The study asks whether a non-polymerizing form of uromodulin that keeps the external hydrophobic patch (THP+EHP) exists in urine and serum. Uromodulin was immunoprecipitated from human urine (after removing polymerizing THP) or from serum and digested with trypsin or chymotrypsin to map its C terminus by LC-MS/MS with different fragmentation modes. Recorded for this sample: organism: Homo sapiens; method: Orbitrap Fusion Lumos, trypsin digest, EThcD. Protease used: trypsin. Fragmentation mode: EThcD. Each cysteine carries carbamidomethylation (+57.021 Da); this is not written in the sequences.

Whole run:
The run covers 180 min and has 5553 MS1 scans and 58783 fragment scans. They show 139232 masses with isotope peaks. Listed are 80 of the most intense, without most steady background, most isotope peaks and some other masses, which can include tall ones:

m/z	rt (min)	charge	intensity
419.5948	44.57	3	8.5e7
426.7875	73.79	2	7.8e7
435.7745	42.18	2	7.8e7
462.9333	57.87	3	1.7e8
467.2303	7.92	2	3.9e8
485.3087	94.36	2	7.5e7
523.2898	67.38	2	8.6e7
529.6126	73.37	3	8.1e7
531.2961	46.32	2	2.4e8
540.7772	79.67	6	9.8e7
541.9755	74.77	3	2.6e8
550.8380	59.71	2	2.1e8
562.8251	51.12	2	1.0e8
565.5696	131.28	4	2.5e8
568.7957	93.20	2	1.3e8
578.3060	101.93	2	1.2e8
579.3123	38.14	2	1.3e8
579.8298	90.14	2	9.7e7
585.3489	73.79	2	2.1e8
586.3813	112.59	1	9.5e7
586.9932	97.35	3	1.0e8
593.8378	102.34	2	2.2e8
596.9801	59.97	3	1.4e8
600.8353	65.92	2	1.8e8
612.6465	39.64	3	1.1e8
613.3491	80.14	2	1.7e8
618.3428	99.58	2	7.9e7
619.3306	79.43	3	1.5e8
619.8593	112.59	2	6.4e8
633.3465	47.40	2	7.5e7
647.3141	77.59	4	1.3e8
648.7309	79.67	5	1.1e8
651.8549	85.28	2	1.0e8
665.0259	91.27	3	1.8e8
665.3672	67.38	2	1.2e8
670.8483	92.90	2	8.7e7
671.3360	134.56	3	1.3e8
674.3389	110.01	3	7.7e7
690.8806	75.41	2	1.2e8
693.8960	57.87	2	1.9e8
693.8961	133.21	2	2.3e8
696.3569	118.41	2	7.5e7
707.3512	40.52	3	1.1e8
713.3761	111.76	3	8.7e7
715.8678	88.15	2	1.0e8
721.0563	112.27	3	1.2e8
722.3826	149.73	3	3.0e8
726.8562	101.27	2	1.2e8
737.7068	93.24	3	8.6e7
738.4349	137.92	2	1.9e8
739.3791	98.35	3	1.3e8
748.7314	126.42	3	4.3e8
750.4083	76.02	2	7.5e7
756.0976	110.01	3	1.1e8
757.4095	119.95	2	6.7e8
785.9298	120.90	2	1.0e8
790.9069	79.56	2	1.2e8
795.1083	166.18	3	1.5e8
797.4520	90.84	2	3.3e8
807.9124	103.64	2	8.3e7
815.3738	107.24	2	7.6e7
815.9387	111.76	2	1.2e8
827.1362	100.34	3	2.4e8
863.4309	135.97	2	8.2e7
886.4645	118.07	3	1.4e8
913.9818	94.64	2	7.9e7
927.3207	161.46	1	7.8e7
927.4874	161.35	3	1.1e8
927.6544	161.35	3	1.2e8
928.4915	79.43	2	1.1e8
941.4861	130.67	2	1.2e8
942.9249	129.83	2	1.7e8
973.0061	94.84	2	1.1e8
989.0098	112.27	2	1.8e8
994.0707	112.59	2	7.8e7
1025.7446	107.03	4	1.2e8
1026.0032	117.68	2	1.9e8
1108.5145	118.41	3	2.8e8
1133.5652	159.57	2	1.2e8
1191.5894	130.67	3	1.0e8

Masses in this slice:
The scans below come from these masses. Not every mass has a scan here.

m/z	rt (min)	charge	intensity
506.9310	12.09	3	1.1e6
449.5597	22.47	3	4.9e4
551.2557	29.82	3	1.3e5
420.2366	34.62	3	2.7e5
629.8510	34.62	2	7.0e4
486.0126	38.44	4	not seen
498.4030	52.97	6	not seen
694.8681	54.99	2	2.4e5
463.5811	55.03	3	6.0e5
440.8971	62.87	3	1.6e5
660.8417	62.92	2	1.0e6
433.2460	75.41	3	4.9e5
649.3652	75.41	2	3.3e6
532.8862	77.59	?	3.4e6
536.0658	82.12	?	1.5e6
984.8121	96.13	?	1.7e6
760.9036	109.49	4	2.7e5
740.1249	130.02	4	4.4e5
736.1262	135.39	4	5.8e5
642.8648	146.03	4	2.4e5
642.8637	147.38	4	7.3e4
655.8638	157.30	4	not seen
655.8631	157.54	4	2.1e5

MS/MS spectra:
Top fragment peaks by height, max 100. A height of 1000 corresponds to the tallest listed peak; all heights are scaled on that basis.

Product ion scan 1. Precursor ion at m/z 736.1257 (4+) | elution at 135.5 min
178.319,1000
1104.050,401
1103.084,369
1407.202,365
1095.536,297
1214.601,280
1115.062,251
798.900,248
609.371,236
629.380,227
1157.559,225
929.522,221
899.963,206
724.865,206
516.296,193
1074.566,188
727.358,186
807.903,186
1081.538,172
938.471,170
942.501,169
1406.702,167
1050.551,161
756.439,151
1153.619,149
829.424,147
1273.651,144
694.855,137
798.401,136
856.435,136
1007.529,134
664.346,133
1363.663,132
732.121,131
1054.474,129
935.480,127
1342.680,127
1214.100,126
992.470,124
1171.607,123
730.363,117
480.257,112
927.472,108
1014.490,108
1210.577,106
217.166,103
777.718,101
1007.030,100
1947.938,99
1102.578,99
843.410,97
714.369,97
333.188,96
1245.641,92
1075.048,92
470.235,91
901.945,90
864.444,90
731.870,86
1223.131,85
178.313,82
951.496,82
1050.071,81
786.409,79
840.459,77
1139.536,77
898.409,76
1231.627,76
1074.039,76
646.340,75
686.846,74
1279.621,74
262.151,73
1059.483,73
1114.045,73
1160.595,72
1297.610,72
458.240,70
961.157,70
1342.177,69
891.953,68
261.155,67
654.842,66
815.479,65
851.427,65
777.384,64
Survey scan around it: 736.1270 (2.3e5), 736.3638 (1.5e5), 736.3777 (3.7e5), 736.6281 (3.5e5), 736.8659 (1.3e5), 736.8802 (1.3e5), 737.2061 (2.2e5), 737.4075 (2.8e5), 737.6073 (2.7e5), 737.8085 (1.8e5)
Ion assignments: c(2) (217.166), y(4) (470.235), c(5) (516.296), c(6) (629.380), b(13)++ (664.346), z(12)++ (686.846), y(12)++ (694.855), z(6) (714.369), prec-NH3++++ (731.870), prec-NH3++++ iso1 (732.121), y(14)-H2O++ (798.900), y(14)++ (807.903), c(8) (815.479), c(16)++ (829.424), z(7) (843.410), z(15)++ (856.435), y(15)++ (864.444), z(16)++ (891.953), y(16)++ (899.963), z(17)++ (927.472), c(9) (929.522), y(17)++ (935.480), c(18)++ (942.501), c(19)++ (1007.030), c(19)++ iso1 (1007.529), c(20)++ (1050.551), z(9) (1059.483), z(20)++ (1114.045), c(21)++ (1115.062), z(21)++ (1157.559), c(11) (1160.595), c(22)++ (1171.607), z(22)++ (1214.100), b(12) (1214.601), c(12) (1231.627), c(24)++ (1273.651), z(23)++ (1279.621), c(25)++ (1342.177), c(25)++ iso1 (1342.680), z(25)++ (1363.663), c(26)++ (1406.702), c(26)++ iso1 (1407.202)
Putative peptide: AKAPMISVNCAAIPESLIESELFGHEK [99%]
Probably co-isolated: ASWLYEELFASR [z=2] - y(2) (262.151), y(3) (333.188), b(4) (458.240), y(4) (480.257), y(7) (851.427), b(8) (992.470), y(8) (1014.490), b(9) (1139.536), b(10) (1210.577), b(11) (1297.610)

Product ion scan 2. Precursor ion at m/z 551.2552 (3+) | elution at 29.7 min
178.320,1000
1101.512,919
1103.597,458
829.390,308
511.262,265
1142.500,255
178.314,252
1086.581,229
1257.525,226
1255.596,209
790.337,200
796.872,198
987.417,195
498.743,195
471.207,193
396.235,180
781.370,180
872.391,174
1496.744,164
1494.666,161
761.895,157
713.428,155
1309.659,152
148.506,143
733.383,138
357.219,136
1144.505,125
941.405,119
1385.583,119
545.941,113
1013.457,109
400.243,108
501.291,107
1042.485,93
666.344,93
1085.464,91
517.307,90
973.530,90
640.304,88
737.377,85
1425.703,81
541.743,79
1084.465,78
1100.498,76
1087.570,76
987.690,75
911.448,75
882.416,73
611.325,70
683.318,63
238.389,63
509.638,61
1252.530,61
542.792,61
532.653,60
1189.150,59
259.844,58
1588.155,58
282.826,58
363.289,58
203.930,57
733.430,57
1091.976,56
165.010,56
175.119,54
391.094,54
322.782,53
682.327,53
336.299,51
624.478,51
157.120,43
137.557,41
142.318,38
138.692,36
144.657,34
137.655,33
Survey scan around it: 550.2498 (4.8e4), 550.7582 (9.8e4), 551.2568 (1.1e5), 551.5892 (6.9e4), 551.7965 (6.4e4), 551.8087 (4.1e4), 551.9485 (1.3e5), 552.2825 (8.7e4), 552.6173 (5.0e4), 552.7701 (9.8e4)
Ion assignments: y(1) (175.119), c(4) (396.235), c(5) (511.262), y(5) (611.325), c(6) (640.304), z(6) (666.344), c(13)++ (683.318), z(7) (781.370), c(8) (872.391), z(8) (882.416), c(9) (987.417), z(9) (1013.457), z(10) (1142.500), c(12) (1252.530), z(11) (1257.525), z(13) (1385.583), c(14) (1494.666)
Putative peptide: HLAGDEMTDAGHIER [99%]

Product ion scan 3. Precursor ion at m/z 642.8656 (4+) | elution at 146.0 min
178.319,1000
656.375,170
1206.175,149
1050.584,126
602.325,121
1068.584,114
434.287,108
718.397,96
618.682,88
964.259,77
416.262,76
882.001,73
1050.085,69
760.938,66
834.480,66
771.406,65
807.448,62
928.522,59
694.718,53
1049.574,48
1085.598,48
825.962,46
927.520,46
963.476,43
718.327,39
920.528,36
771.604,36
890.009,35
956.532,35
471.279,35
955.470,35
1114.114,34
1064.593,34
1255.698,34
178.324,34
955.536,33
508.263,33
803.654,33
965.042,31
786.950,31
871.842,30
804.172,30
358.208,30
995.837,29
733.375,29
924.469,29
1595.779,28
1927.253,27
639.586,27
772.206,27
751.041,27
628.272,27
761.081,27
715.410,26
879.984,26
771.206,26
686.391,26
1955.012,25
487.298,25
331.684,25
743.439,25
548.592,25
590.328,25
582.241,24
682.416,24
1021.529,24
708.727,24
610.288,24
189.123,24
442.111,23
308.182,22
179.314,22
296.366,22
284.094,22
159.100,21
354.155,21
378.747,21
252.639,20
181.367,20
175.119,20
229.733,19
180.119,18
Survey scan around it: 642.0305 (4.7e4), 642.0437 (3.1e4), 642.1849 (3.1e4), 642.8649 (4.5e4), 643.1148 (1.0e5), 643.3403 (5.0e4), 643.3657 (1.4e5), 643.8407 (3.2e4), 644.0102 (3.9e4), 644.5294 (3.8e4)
Ion assignments: z(1) (159.100), y(1) (175.119), y(7)++ (358.208), y(4) (416.262), c(3) (434.287), z(5) (471.279), y(5) (487.298), b(8)-NH3++ (508.263), y(6) (602.325), b(15)+++ (618.682), y(12)++ (656.375), c(11)++ (686.391), b(17)+++ (694.718), y(7) (715.410), b(18)+++ (718.397), z(14)++ (760.938), b(20)+++ (761.081), c(6) (807.448), b(14)-NH3++ (825.962), b(14)++ (834.480), z(16)++ (882.001), y(16)++ (890.009), c(7) (920.528), b(15)++ (927.520), z(17)++ (955.536), c(8) (1049.574), c(17)++ (1050.085), c(17)++ iso1 (1050.584), z(19)++ (1068.584), c(19)++ (1114.114), c(21)++ (1206.175)
Putative peptide: LFREPFLEKPPLSLWLDAGAIR [95%]

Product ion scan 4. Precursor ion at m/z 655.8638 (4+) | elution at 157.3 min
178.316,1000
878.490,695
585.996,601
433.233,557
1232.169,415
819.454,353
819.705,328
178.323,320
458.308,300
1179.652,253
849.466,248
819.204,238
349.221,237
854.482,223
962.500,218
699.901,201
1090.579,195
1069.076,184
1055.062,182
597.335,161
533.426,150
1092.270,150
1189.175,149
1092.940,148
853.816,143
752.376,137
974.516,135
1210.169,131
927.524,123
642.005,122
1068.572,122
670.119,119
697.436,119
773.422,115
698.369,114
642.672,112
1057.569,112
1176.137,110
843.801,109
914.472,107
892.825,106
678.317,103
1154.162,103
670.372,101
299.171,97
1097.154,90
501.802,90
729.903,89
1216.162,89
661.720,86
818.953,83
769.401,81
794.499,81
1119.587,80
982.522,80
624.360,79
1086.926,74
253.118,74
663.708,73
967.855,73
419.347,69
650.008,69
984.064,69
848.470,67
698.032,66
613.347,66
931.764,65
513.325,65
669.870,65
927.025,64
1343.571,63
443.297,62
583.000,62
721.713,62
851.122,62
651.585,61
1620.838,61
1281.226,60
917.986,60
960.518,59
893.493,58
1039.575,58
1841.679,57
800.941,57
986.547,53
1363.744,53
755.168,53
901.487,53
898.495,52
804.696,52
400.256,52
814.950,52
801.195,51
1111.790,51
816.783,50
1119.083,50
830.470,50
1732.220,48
Ion assignments: y(7)++ (349.221), b(7)++ (433.233), z(4)+H (443.297), y(4) (458.308), z(10)++ (501.802), z(5) (513.325), y(17)+++ (585.996), b(17)+++ (642.005), y(7) (697.436), b(19)+++ (698.032), b(19)+++ iso1 (698.369), b(20)+++ (721.713), y(14)++ (729.903), b(6) (752.376), c(6) (769.401), y(15)++ (773.422), z(8) (794.499), y(17)++ (878.490), c(16)++ (914.472), z(18)++ (927.025), z(18)++ iso1 (927.524), c(19)++ (1055.062), c(20)++ (1090.579), c(21)++ (1119.083), c(21)++ iso1 (1119.587), z(22)++ (1154.162), c(10) (1179.652), c(23)++ (1232.169)
Putative peptide: HCDLLLLPLSDPLDHALPAAGLLR [50%] / HCDLLLLPISDPLDHALPAAGLLR [50%]

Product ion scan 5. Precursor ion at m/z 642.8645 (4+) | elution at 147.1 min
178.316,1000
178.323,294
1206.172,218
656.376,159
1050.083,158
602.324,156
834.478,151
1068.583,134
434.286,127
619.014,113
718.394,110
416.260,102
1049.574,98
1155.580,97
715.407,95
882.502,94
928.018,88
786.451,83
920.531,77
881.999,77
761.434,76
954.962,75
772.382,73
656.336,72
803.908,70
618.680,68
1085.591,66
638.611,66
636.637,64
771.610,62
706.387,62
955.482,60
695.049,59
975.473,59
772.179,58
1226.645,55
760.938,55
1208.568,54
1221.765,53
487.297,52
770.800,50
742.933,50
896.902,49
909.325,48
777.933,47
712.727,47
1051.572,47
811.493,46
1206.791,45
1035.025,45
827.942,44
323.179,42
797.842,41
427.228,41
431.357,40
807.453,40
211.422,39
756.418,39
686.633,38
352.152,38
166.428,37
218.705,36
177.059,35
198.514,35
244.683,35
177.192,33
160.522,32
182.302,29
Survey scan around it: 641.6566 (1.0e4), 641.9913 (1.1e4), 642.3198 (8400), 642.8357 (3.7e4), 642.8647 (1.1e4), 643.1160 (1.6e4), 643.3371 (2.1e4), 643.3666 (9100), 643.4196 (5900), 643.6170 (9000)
Same precursor as scan 3. Shared peaks include scan 3's y(4), y(5), y(6), y(7), y(12)++, z(14)++, z(16)++ and z(19)++.
Ion assignments: y(4) (416.260), c(3) (434.286), y(5) (487.297), y(6) (602.324), b(15)+++ (618.680), b(15)+++ iso1 (619.014), prec-NH3++++ (638.611), y(12)++ (656.376), z(19)+++ (712.727), y(7) (715.407), b(18)+++ (718.394), c(12)++ (742.933), z(14)++ (760.938), z(14)++ iso1 (761.434), b(13)++ (777.933), c(13)++ (786.451), c(6) (807.453), b(14)++ (834.478), z(16)++ (881.999), z(16)++ iso1 (882.502), c(7) (920.531), c(8) (1049.574), c(17)++ (1050.083), z(19)++ (1068.583), z(10) (1085.591), c(21)++ (1206.172)
Putative peptide: LFREPFLEKPPLSLWLDAGAIR [95%]

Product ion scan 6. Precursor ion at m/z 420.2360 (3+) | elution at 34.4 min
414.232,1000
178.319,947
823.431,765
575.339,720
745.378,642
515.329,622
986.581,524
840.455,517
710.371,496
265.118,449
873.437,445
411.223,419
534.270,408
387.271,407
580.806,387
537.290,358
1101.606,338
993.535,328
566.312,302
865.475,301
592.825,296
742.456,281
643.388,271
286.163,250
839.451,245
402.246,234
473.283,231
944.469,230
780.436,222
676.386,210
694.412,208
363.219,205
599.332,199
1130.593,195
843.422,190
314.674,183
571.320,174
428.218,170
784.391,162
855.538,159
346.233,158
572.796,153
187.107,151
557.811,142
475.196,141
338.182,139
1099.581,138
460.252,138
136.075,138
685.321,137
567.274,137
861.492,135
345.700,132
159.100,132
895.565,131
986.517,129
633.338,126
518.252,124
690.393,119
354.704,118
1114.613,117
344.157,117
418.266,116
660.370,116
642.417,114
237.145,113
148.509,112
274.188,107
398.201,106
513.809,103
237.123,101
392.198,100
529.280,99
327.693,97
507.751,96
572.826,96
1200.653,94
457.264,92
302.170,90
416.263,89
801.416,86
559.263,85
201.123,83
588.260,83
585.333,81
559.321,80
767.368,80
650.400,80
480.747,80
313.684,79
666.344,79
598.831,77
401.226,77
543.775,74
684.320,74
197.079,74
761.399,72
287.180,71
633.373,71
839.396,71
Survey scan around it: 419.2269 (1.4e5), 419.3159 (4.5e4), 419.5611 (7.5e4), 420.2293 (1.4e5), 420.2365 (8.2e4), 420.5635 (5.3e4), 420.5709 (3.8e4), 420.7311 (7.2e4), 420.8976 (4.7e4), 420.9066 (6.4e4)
Ion assignments: z(1) (159.100), c(2) (274.188), b(5)++ (313.684), b(6)-NH3++ (354.704), b(6)++ (363.219), c(3) (387.271), prec-H2O+++ (414.232), c(4) (515.329), z(4) (518.252), y(4) (534.270), z(9)++ (557.811), y(5) (633.338), c(5) (643.388), c(6) (742.456), z(6) (745.378), y(6) (761.399), c(7) (855.538), z(7) (873.437), z(8) (986.517), c(8) (986.581), c(9) (1101.606), z(9) (1114.613)
Putative peptide: QKIQQVLMDR [99%]

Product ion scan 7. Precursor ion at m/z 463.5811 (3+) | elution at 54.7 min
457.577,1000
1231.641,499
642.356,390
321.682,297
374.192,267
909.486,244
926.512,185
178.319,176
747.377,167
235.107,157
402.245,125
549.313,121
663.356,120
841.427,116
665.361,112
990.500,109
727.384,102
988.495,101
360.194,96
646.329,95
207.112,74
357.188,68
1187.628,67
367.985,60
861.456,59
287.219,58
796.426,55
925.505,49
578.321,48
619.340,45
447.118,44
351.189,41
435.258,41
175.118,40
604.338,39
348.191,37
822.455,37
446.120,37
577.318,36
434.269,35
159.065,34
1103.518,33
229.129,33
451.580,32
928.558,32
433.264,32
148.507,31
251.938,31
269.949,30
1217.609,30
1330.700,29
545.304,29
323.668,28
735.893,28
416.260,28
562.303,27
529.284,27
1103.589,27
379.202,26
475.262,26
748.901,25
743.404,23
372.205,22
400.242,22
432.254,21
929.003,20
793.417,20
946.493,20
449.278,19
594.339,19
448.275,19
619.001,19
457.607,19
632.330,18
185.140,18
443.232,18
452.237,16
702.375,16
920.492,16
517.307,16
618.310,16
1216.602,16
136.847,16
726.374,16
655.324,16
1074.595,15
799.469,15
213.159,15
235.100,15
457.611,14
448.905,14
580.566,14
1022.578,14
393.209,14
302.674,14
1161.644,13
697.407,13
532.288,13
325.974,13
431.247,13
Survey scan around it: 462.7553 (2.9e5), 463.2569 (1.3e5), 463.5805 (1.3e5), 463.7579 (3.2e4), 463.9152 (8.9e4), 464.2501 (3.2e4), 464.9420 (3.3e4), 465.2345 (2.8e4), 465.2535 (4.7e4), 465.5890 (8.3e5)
Ion assignments: y(1) (175.118), c(2) (287.219), y(5)++ (321.682), b(5)++ (323.668), y(6)++ (372.205), b(6)++ (374.192), z(3) (400.242), c(3) (402.245), y(3) (416.260), prec-H2O+++ (457.577), z(4) (529.284), b(4) (532.288), y(4) (545.304), c(4) (549.313), y(5) (642.356), b(5) (646.329), c(5) (663.356), y(6)-NH3 (726.374), z(6) (727.384), y(6) (743.404), b(6) (747.377), z(7) (841.427), c(7) (861.456), z(8) (988.495), c(8) (990.500), z(9) (1103.518), c(9) (1103.589), z(10) (1216.602), z(10)+H (1217.609), c(10) (1231.641)
Putative peptide: RIDFNTPELQR [99%]

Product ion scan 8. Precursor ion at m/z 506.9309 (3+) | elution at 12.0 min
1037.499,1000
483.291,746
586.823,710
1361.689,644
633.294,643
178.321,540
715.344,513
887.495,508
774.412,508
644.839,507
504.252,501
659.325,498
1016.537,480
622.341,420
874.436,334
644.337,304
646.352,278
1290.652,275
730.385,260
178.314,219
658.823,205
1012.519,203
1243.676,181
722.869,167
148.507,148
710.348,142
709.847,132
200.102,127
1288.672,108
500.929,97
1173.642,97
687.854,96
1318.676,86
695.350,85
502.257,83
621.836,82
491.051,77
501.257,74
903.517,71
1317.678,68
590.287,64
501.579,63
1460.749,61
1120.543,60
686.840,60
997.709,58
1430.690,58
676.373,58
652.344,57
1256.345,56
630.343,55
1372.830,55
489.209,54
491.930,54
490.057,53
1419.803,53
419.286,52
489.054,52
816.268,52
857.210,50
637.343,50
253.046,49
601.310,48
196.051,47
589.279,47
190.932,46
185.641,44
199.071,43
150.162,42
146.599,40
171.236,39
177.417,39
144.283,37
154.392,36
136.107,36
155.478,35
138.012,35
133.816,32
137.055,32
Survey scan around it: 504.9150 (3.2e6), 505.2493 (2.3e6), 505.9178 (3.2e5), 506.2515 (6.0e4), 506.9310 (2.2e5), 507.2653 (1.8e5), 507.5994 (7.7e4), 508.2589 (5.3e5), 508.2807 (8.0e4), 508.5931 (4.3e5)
Ion assignments: b(2)-NH3 (199.071), z(4) (483.291), prec-H2O+++ (500.929), prec-NH3+++ (501.257), c(4) (504.252), z(9)++ (586.823), c(5) (633.294), z(10)++ (644.337), z(5) (646.352), y(10)++ (652.344), z(11)++ (687.854), z(6) (774.412), c(7) (874.436), z(7) (887.495), y(7) (903.517), z(8) (1016.537), c(8) (1037.499), z(9)+H (1173.642), z(10)+H (1288.672), c(10) (1290.652), c(11) (1361.689)
Putative peptide: QSDREIQYRPAR [99%]

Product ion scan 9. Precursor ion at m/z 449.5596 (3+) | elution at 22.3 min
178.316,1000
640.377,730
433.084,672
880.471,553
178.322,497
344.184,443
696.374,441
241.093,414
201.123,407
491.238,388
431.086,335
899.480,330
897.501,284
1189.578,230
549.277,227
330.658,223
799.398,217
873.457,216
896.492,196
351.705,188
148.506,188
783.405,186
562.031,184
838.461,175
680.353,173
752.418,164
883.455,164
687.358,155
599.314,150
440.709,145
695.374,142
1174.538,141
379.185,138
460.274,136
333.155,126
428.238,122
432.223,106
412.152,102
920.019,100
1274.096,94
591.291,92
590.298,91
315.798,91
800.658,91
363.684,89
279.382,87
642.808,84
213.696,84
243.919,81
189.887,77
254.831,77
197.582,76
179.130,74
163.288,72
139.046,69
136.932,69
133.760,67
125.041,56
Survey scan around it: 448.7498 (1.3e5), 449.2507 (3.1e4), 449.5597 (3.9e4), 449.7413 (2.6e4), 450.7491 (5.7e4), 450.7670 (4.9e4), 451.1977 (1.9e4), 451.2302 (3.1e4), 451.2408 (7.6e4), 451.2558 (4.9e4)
Ion assignments: b(5)++ (330.658), z(3) (344.184), b(6)++ (379.185), y(4) (491.238), c(4) (549.277), y(6) (687.358), z(7) (799.398), c(7) (873.457), z(10) (1174.538), c(10) (1189.578)
Putative peptide: RYPDQPVMANR [99%]

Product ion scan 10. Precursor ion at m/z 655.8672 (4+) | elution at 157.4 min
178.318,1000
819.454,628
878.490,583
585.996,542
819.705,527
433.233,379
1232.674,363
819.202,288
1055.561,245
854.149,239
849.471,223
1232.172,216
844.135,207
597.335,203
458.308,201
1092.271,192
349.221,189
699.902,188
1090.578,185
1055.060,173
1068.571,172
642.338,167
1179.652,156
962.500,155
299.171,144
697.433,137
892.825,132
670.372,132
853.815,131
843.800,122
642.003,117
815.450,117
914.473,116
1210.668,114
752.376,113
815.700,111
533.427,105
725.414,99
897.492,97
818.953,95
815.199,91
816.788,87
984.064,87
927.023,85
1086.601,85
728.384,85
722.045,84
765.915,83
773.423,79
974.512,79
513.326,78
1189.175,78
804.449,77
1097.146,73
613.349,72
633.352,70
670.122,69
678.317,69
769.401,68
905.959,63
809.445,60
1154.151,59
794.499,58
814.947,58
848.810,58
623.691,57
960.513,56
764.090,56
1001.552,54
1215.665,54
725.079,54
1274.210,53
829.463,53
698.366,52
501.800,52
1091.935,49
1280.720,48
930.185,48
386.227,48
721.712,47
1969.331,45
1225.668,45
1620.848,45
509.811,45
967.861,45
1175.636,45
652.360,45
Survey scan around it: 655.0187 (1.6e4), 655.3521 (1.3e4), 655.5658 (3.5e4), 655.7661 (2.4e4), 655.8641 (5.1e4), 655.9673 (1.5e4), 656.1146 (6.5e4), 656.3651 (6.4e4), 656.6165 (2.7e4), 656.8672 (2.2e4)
Ion assignments: y(7)++ (349.221), b(7)++ (433.233), y(4) (458.308), z(10)++ (501.800), y(10)++ (509.811), z(5) (513.326), y(17)+++ (585.996), y(18)+++ (623.691), b(17)+++ (642.003), b(17)+++ iso1 (642.338), y(7) (697.433), b(20)+++ (721.712), b(20)+++ iso1 (722.045), b(6) (752.376), c(6) (769.401), y(15)++ (773.423), z(8) (794.499), y(17)++ (878.490), b(16)++ (905.959), c(16)++ (914.473), z(18)++ (927.023), c(19)++ (1055.060), c(19)++ iso1 (1055.561), c(20)++ (1090.578), z(22)++ (1154.151), c(22)++ (1175.636), c(10) (1179.652), c(23)++ (1232.172), c(23)++ iso1 (1232.674)
Putative peptide: HCDLLLLPLSDPLDHALPAAGLLR [45%] / HCDLLLLPISDPLDHALPAAGLLR [45%]

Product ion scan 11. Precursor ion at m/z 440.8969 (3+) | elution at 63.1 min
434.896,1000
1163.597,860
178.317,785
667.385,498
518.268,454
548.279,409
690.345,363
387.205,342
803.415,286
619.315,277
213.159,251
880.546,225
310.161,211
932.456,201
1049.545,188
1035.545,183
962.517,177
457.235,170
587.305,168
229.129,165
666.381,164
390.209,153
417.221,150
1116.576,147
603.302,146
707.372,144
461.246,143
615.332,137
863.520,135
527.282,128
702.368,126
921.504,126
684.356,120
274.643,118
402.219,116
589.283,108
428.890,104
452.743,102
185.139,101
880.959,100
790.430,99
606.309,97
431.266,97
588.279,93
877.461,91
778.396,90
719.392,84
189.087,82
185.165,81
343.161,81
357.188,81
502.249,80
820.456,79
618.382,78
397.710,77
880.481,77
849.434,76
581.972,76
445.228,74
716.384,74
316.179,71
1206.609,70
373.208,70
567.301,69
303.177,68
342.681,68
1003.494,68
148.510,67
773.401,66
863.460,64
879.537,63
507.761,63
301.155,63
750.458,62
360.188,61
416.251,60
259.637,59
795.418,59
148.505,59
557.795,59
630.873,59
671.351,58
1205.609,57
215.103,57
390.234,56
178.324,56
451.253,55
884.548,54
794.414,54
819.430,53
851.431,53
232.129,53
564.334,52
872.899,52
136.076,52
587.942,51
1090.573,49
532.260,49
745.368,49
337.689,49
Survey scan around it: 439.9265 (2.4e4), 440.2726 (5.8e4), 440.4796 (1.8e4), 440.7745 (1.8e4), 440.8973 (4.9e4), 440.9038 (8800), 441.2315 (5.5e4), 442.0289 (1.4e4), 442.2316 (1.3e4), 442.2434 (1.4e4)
Ion assignments: b(2) (189.087), y(5)++ (274.643), y(6)-H2O++ (301.155), y(6)++ (310.161), b(4) (373.208), y(3) (390.209), c(4) (390.234), prec-H2O+++ (434.896), z(4) (445.228), y(4) (461.246), b(5) (502.249), z(5) (532.260), y(5) (548.279), y(11)-H2O++ (557.795), b(6) (589.283), z(6) (603.302), c(6) (606.309), y(6) (619.315), b(7)-H2O (684.356), b(7) (702.368), z(7) (716.384), c(7) (719.392), b(8) (773.401), c(8) (790.430), z(8) (803.415), y(8) (819.430), c(9) (877.461), z(9) (932.456), z(10) (1003.494), c(11) (1049.545), z(11) (1116.576), c(12) (1163.597)
Putative peptide: TSLAESIASATNR [99%]
Probably co-isolated: VDQLAYLTNQR [z=3] - b(2) (215.103), y(2) (303.177), b(3) (343.161), y(3) (417.221), y(4) (518.268), b(5) (527.282), b(6) (690.345), y(6) (794.414)

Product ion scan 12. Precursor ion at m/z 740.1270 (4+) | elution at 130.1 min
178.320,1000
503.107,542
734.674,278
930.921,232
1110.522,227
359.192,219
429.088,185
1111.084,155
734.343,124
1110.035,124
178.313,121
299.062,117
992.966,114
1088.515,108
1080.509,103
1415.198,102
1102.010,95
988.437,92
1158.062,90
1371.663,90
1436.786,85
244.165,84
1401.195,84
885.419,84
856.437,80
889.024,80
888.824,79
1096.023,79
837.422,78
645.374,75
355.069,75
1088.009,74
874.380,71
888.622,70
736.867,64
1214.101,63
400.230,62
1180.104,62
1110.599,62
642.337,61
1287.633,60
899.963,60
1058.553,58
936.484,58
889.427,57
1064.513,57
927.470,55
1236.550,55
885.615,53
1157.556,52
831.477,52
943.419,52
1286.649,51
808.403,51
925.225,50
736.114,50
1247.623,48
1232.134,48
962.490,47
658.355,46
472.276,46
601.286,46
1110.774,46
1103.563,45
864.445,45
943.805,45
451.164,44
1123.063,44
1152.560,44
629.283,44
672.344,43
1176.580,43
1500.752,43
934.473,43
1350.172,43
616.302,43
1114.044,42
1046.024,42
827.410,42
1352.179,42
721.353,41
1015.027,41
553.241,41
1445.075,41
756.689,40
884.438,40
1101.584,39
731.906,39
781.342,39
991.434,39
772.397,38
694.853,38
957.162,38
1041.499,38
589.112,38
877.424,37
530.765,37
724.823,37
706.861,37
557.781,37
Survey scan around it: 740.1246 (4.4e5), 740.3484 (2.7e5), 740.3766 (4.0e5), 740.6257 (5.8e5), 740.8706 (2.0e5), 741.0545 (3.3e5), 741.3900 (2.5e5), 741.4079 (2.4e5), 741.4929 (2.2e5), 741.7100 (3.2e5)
Against scan 1, the neutral mass is about 16.01 Da heavier. Recurring here: scan 1's y(12)++, y(15)++, y(16)++, z(15)++, z(17)++, z(20)++, z(21)++ and z(22)++. Shifted by that mass, divided by the ion's charge: that scan's b(13)++ to 672.344, c(6) to 645.374, c(8) to 831.477, c(11) to 1176.580, c(12) to 1247.623.
Ion assignments: z(5) (601.286), y(11)-H2O++ (642.337), c(6) (645.374), b(13)++ (672.344), y(12)++ (694.853), c(8) (831.477), c(16)++ (837.422), z(15)++ (856.437), y(15)++ (864.445), y(16)++ (899.963), z(17)++ (927.470), c(19)++ (1015.027), z(19)++ (1064.513), b(10) (1088.515), z(20)++ (1114.044), c(21)++ (1123.063), z(21)++ (1157.556), z(21)++ iso1 (1158.062), c(11) (1176.580), z(22)++ (1214.101), c(12) (1247.623), z(23)++ (1287.633), c(25)++ (1350.172), z(25)++ (1371.663)
Putative peptide: AKAPM[Oxidation]ISVNCAAIPESLIESELFGHEK [99%]

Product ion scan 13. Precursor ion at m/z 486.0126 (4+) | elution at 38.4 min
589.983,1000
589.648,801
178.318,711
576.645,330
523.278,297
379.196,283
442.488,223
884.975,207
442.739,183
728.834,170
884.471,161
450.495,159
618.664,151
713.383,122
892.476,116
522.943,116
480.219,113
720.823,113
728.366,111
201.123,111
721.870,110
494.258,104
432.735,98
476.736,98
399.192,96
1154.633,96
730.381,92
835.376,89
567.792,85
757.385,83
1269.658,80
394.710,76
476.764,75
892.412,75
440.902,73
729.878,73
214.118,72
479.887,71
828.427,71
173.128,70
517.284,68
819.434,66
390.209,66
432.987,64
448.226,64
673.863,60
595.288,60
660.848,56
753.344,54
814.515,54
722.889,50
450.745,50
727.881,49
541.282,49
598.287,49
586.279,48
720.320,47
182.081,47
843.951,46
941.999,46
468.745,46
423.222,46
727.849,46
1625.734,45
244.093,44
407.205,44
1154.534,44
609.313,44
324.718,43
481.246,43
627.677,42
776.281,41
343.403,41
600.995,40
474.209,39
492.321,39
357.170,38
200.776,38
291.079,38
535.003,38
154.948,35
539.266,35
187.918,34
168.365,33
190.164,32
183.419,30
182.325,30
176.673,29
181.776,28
Ion assignments: b(3) (214.118), internal AGD (244.093), z(6)++ (394.710), z(7)++ (423.222), y(17)++++ (432.735), y(17)++++ iso1 (432.987), y(18)++++ (450.495), y(18)++++ iso1 (450.745), z(9)++ (494.258), z(4) (517.284), z(10)++ (567.792), y(17)+++ (576.645), b(19)+++ (589.648), b(19)+++ iso1 (589.983), z(19)+++ (618.664), y(12)++ (673.863), c(16)++ (713.383), c(18)++ (828.427), c(19)++ (892.476), c(14) (1154.633), c(15) (1269.658)
Putative peptide: AAAPAAAAPVFAAGDRTEKR [95%]

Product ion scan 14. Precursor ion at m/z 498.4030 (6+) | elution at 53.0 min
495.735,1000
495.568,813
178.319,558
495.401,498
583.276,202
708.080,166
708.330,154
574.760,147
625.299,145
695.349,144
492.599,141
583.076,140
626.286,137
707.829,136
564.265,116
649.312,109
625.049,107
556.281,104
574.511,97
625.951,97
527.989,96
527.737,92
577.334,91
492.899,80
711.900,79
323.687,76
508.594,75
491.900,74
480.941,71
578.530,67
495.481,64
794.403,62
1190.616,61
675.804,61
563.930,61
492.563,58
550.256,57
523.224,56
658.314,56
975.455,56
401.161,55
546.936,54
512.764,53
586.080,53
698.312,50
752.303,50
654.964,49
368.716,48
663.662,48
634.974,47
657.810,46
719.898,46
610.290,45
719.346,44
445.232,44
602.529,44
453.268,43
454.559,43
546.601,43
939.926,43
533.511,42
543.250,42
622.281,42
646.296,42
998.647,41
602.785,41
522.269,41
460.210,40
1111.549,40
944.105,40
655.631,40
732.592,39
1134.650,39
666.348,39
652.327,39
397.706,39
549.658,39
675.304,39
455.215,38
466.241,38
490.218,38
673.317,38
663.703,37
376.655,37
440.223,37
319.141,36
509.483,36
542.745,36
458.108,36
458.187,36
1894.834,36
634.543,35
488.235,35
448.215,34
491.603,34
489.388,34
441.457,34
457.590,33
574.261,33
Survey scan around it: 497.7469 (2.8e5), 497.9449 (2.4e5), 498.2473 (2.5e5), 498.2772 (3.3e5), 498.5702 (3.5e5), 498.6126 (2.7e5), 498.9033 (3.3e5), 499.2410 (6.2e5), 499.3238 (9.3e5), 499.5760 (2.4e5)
Ion assignments: nothing assigned
Putative peptide: no confident match

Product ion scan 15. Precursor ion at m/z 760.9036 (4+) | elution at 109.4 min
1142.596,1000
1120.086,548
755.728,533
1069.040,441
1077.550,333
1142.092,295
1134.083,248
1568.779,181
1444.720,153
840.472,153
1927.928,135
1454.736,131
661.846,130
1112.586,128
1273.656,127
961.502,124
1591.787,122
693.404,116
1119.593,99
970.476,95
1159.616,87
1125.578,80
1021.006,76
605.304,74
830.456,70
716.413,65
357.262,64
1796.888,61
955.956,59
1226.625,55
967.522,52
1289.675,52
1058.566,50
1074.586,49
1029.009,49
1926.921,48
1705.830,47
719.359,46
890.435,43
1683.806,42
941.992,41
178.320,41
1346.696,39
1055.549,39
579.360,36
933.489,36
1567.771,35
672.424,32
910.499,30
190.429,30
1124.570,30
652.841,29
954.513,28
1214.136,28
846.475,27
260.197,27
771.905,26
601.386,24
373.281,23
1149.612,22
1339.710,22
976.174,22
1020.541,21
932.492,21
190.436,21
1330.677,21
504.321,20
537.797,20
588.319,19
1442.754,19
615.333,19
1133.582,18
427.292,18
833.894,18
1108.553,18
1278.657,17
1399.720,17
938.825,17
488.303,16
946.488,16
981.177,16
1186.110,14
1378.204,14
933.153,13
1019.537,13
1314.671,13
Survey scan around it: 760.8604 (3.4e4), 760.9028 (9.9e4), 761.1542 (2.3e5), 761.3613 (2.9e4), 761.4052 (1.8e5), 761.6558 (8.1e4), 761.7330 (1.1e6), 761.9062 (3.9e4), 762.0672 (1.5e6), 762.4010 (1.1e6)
Ion assignments: z(5) (615.333), z(13)++ (771.905), y(7)-NH3 (890.435), c(9) (932.492), z(25)+++ (933.153), z(25)+++ iso1 (933.489), z(16)++ (941.992), y(26)+++ (981.177), c(19)++ (1019.537), y(8) (1020.541), z(18)++ (1055.549), b(20)-H2O++ (1058.566), z(20)++ (1112.586), b(11)-NH3 (1125.578), b(11) (1142.596), c(11) (1159.616), z(21)++ (1186.110), c(22)++ (1214.136), c(23)++ (1278.657), c(25)++ (1378.204)
Putative peptide: VQAVQQFGGNIKPDQLPAELFEEQAKR [90%]
Probably co-isolated: IITHPNFNGNTLDNDIMLIK [z=3] - y(2) (260.197), y(3) (373.281), y(4) (504.321), y(7) (846.475), y(8) (961.502), y(9) (1074.586), b(10) (1108.553), y(11) (1289.675), y(12) (1346.696)

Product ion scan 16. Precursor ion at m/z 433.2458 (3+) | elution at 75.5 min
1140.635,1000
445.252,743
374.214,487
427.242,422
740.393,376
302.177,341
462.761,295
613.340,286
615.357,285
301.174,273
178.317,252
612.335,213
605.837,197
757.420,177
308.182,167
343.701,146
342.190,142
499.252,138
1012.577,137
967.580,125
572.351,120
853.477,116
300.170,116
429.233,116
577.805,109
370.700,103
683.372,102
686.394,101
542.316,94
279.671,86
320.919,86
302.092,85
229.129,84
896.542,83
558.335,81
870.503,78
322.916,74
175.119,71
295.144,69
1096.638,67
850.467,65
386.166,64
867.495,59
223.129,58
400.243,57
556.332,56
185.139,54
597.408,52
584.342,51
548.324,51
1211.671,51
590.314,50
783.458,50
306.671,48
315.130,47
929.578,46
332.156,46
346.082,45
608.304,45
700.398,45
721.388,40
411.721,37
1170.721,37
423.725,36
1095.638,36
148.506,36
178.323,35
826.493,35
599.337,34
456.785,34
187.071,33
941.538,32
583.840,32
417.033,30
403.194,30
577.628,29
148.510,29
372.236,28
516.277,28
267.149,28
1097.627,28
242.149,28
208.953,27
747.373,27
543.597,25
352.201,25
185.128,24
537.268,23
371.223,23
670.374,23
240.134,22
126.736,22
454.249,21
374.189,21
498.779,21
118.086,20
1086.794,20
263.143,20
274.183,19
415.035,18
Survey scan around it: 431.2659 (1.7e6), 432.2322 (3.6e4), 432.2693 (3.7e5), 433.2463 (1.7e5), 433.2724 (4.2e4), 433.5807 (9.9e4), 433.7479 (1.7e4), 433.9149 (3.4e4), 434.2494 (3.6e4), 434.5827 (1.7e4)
Ion assignments: y(1) (175.119), internal AL (185.128), b(2) (187.071), y(4)++ (223.129), internal LAG (242.149), y(5)++ (279.671), z(6)++ (300.170), y(6)++ (308.182), b(3) (315.130), c(3) (332.156), y(7)++ (343.701), y(11)+++ (371.223), y(3) (374.214), b(4) (386.166), y(8)++ (400.243), c(4) (403.194), prec-H2O+++ (427.242), z(4) (429.233), y(4) (445.252), y(9)++ (456.785), b(5) (499.252), c(5) (516.277), z(5) (542.316), z(11)++ (548.324), y(11)++ (556.332), y(5) (558.335), a(6) (584.342), z(6) (599.337), z(12)++ (605.837), b(6) (612.335), y(6) (615.357), z(7) (670.374), b(7) (683.372), y(7) (686.394), c(7) (700.398), b(8) (740.393), c(8) (757.420), z(8) (783.458), b(9) (853.477), c(9) (870.503), z(9) (896.542), c(10) (941.538), z(10) (967.580), c(11) (1012.577), z(11) (1095.638), c(12) (1140.635), z(12)+H (1211.671)
Putative peptide: ADQALLAGLAAQR [99%]

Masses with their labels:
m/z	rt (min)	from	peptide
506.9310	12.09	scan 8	QSDREIQYRPAR
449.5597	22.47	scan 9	RYPDQPVMANR
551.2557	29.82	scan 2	HLAGDEMTDAGHIER
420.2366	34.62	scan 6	QKIQQVLMDR
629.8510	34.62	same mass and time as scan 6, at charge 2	QKIQQVLMDR
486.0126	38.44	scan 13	AAAPAAAAPVFAAGDRTEKR
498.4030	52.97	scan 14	not assigned
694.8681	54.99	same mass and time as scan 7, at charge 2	RIDFNTPELQR
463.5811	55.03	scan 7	RIDFNTPELQR
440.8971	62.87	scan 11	TSLAESIASATNR
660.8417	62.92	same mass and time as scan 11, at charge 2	TSLAESIASATNR
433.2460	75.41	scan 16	ADQALLAGLAAQR
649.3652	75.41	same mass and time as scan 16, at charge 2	ADQALLAGLAAQR
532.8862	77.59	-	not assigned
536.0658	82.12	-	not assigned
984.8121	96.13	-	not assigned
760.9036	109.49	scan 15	VQAVQQFGGNIKPDQLPAELFEEQAKR
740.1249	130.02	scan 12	AKAPM[Oxidation]ISVNCAAIPESLIESELFGHEK
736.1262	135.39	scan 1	AKAPMISVNCAAIPESLIESELFGHEK
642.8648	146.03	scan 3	LFREPFLEKPPLSLWLDAGAIR
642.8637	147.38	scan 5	LFREPFLEKPPLSLWLDAGAIR
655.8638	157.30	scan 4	HCDLLLLPLSDPLDHALPAAGLLR (I or L uncertain)
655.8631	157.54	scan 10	HCDLLLLPLSDPLDHALPAAGLLR (I or L uncertain)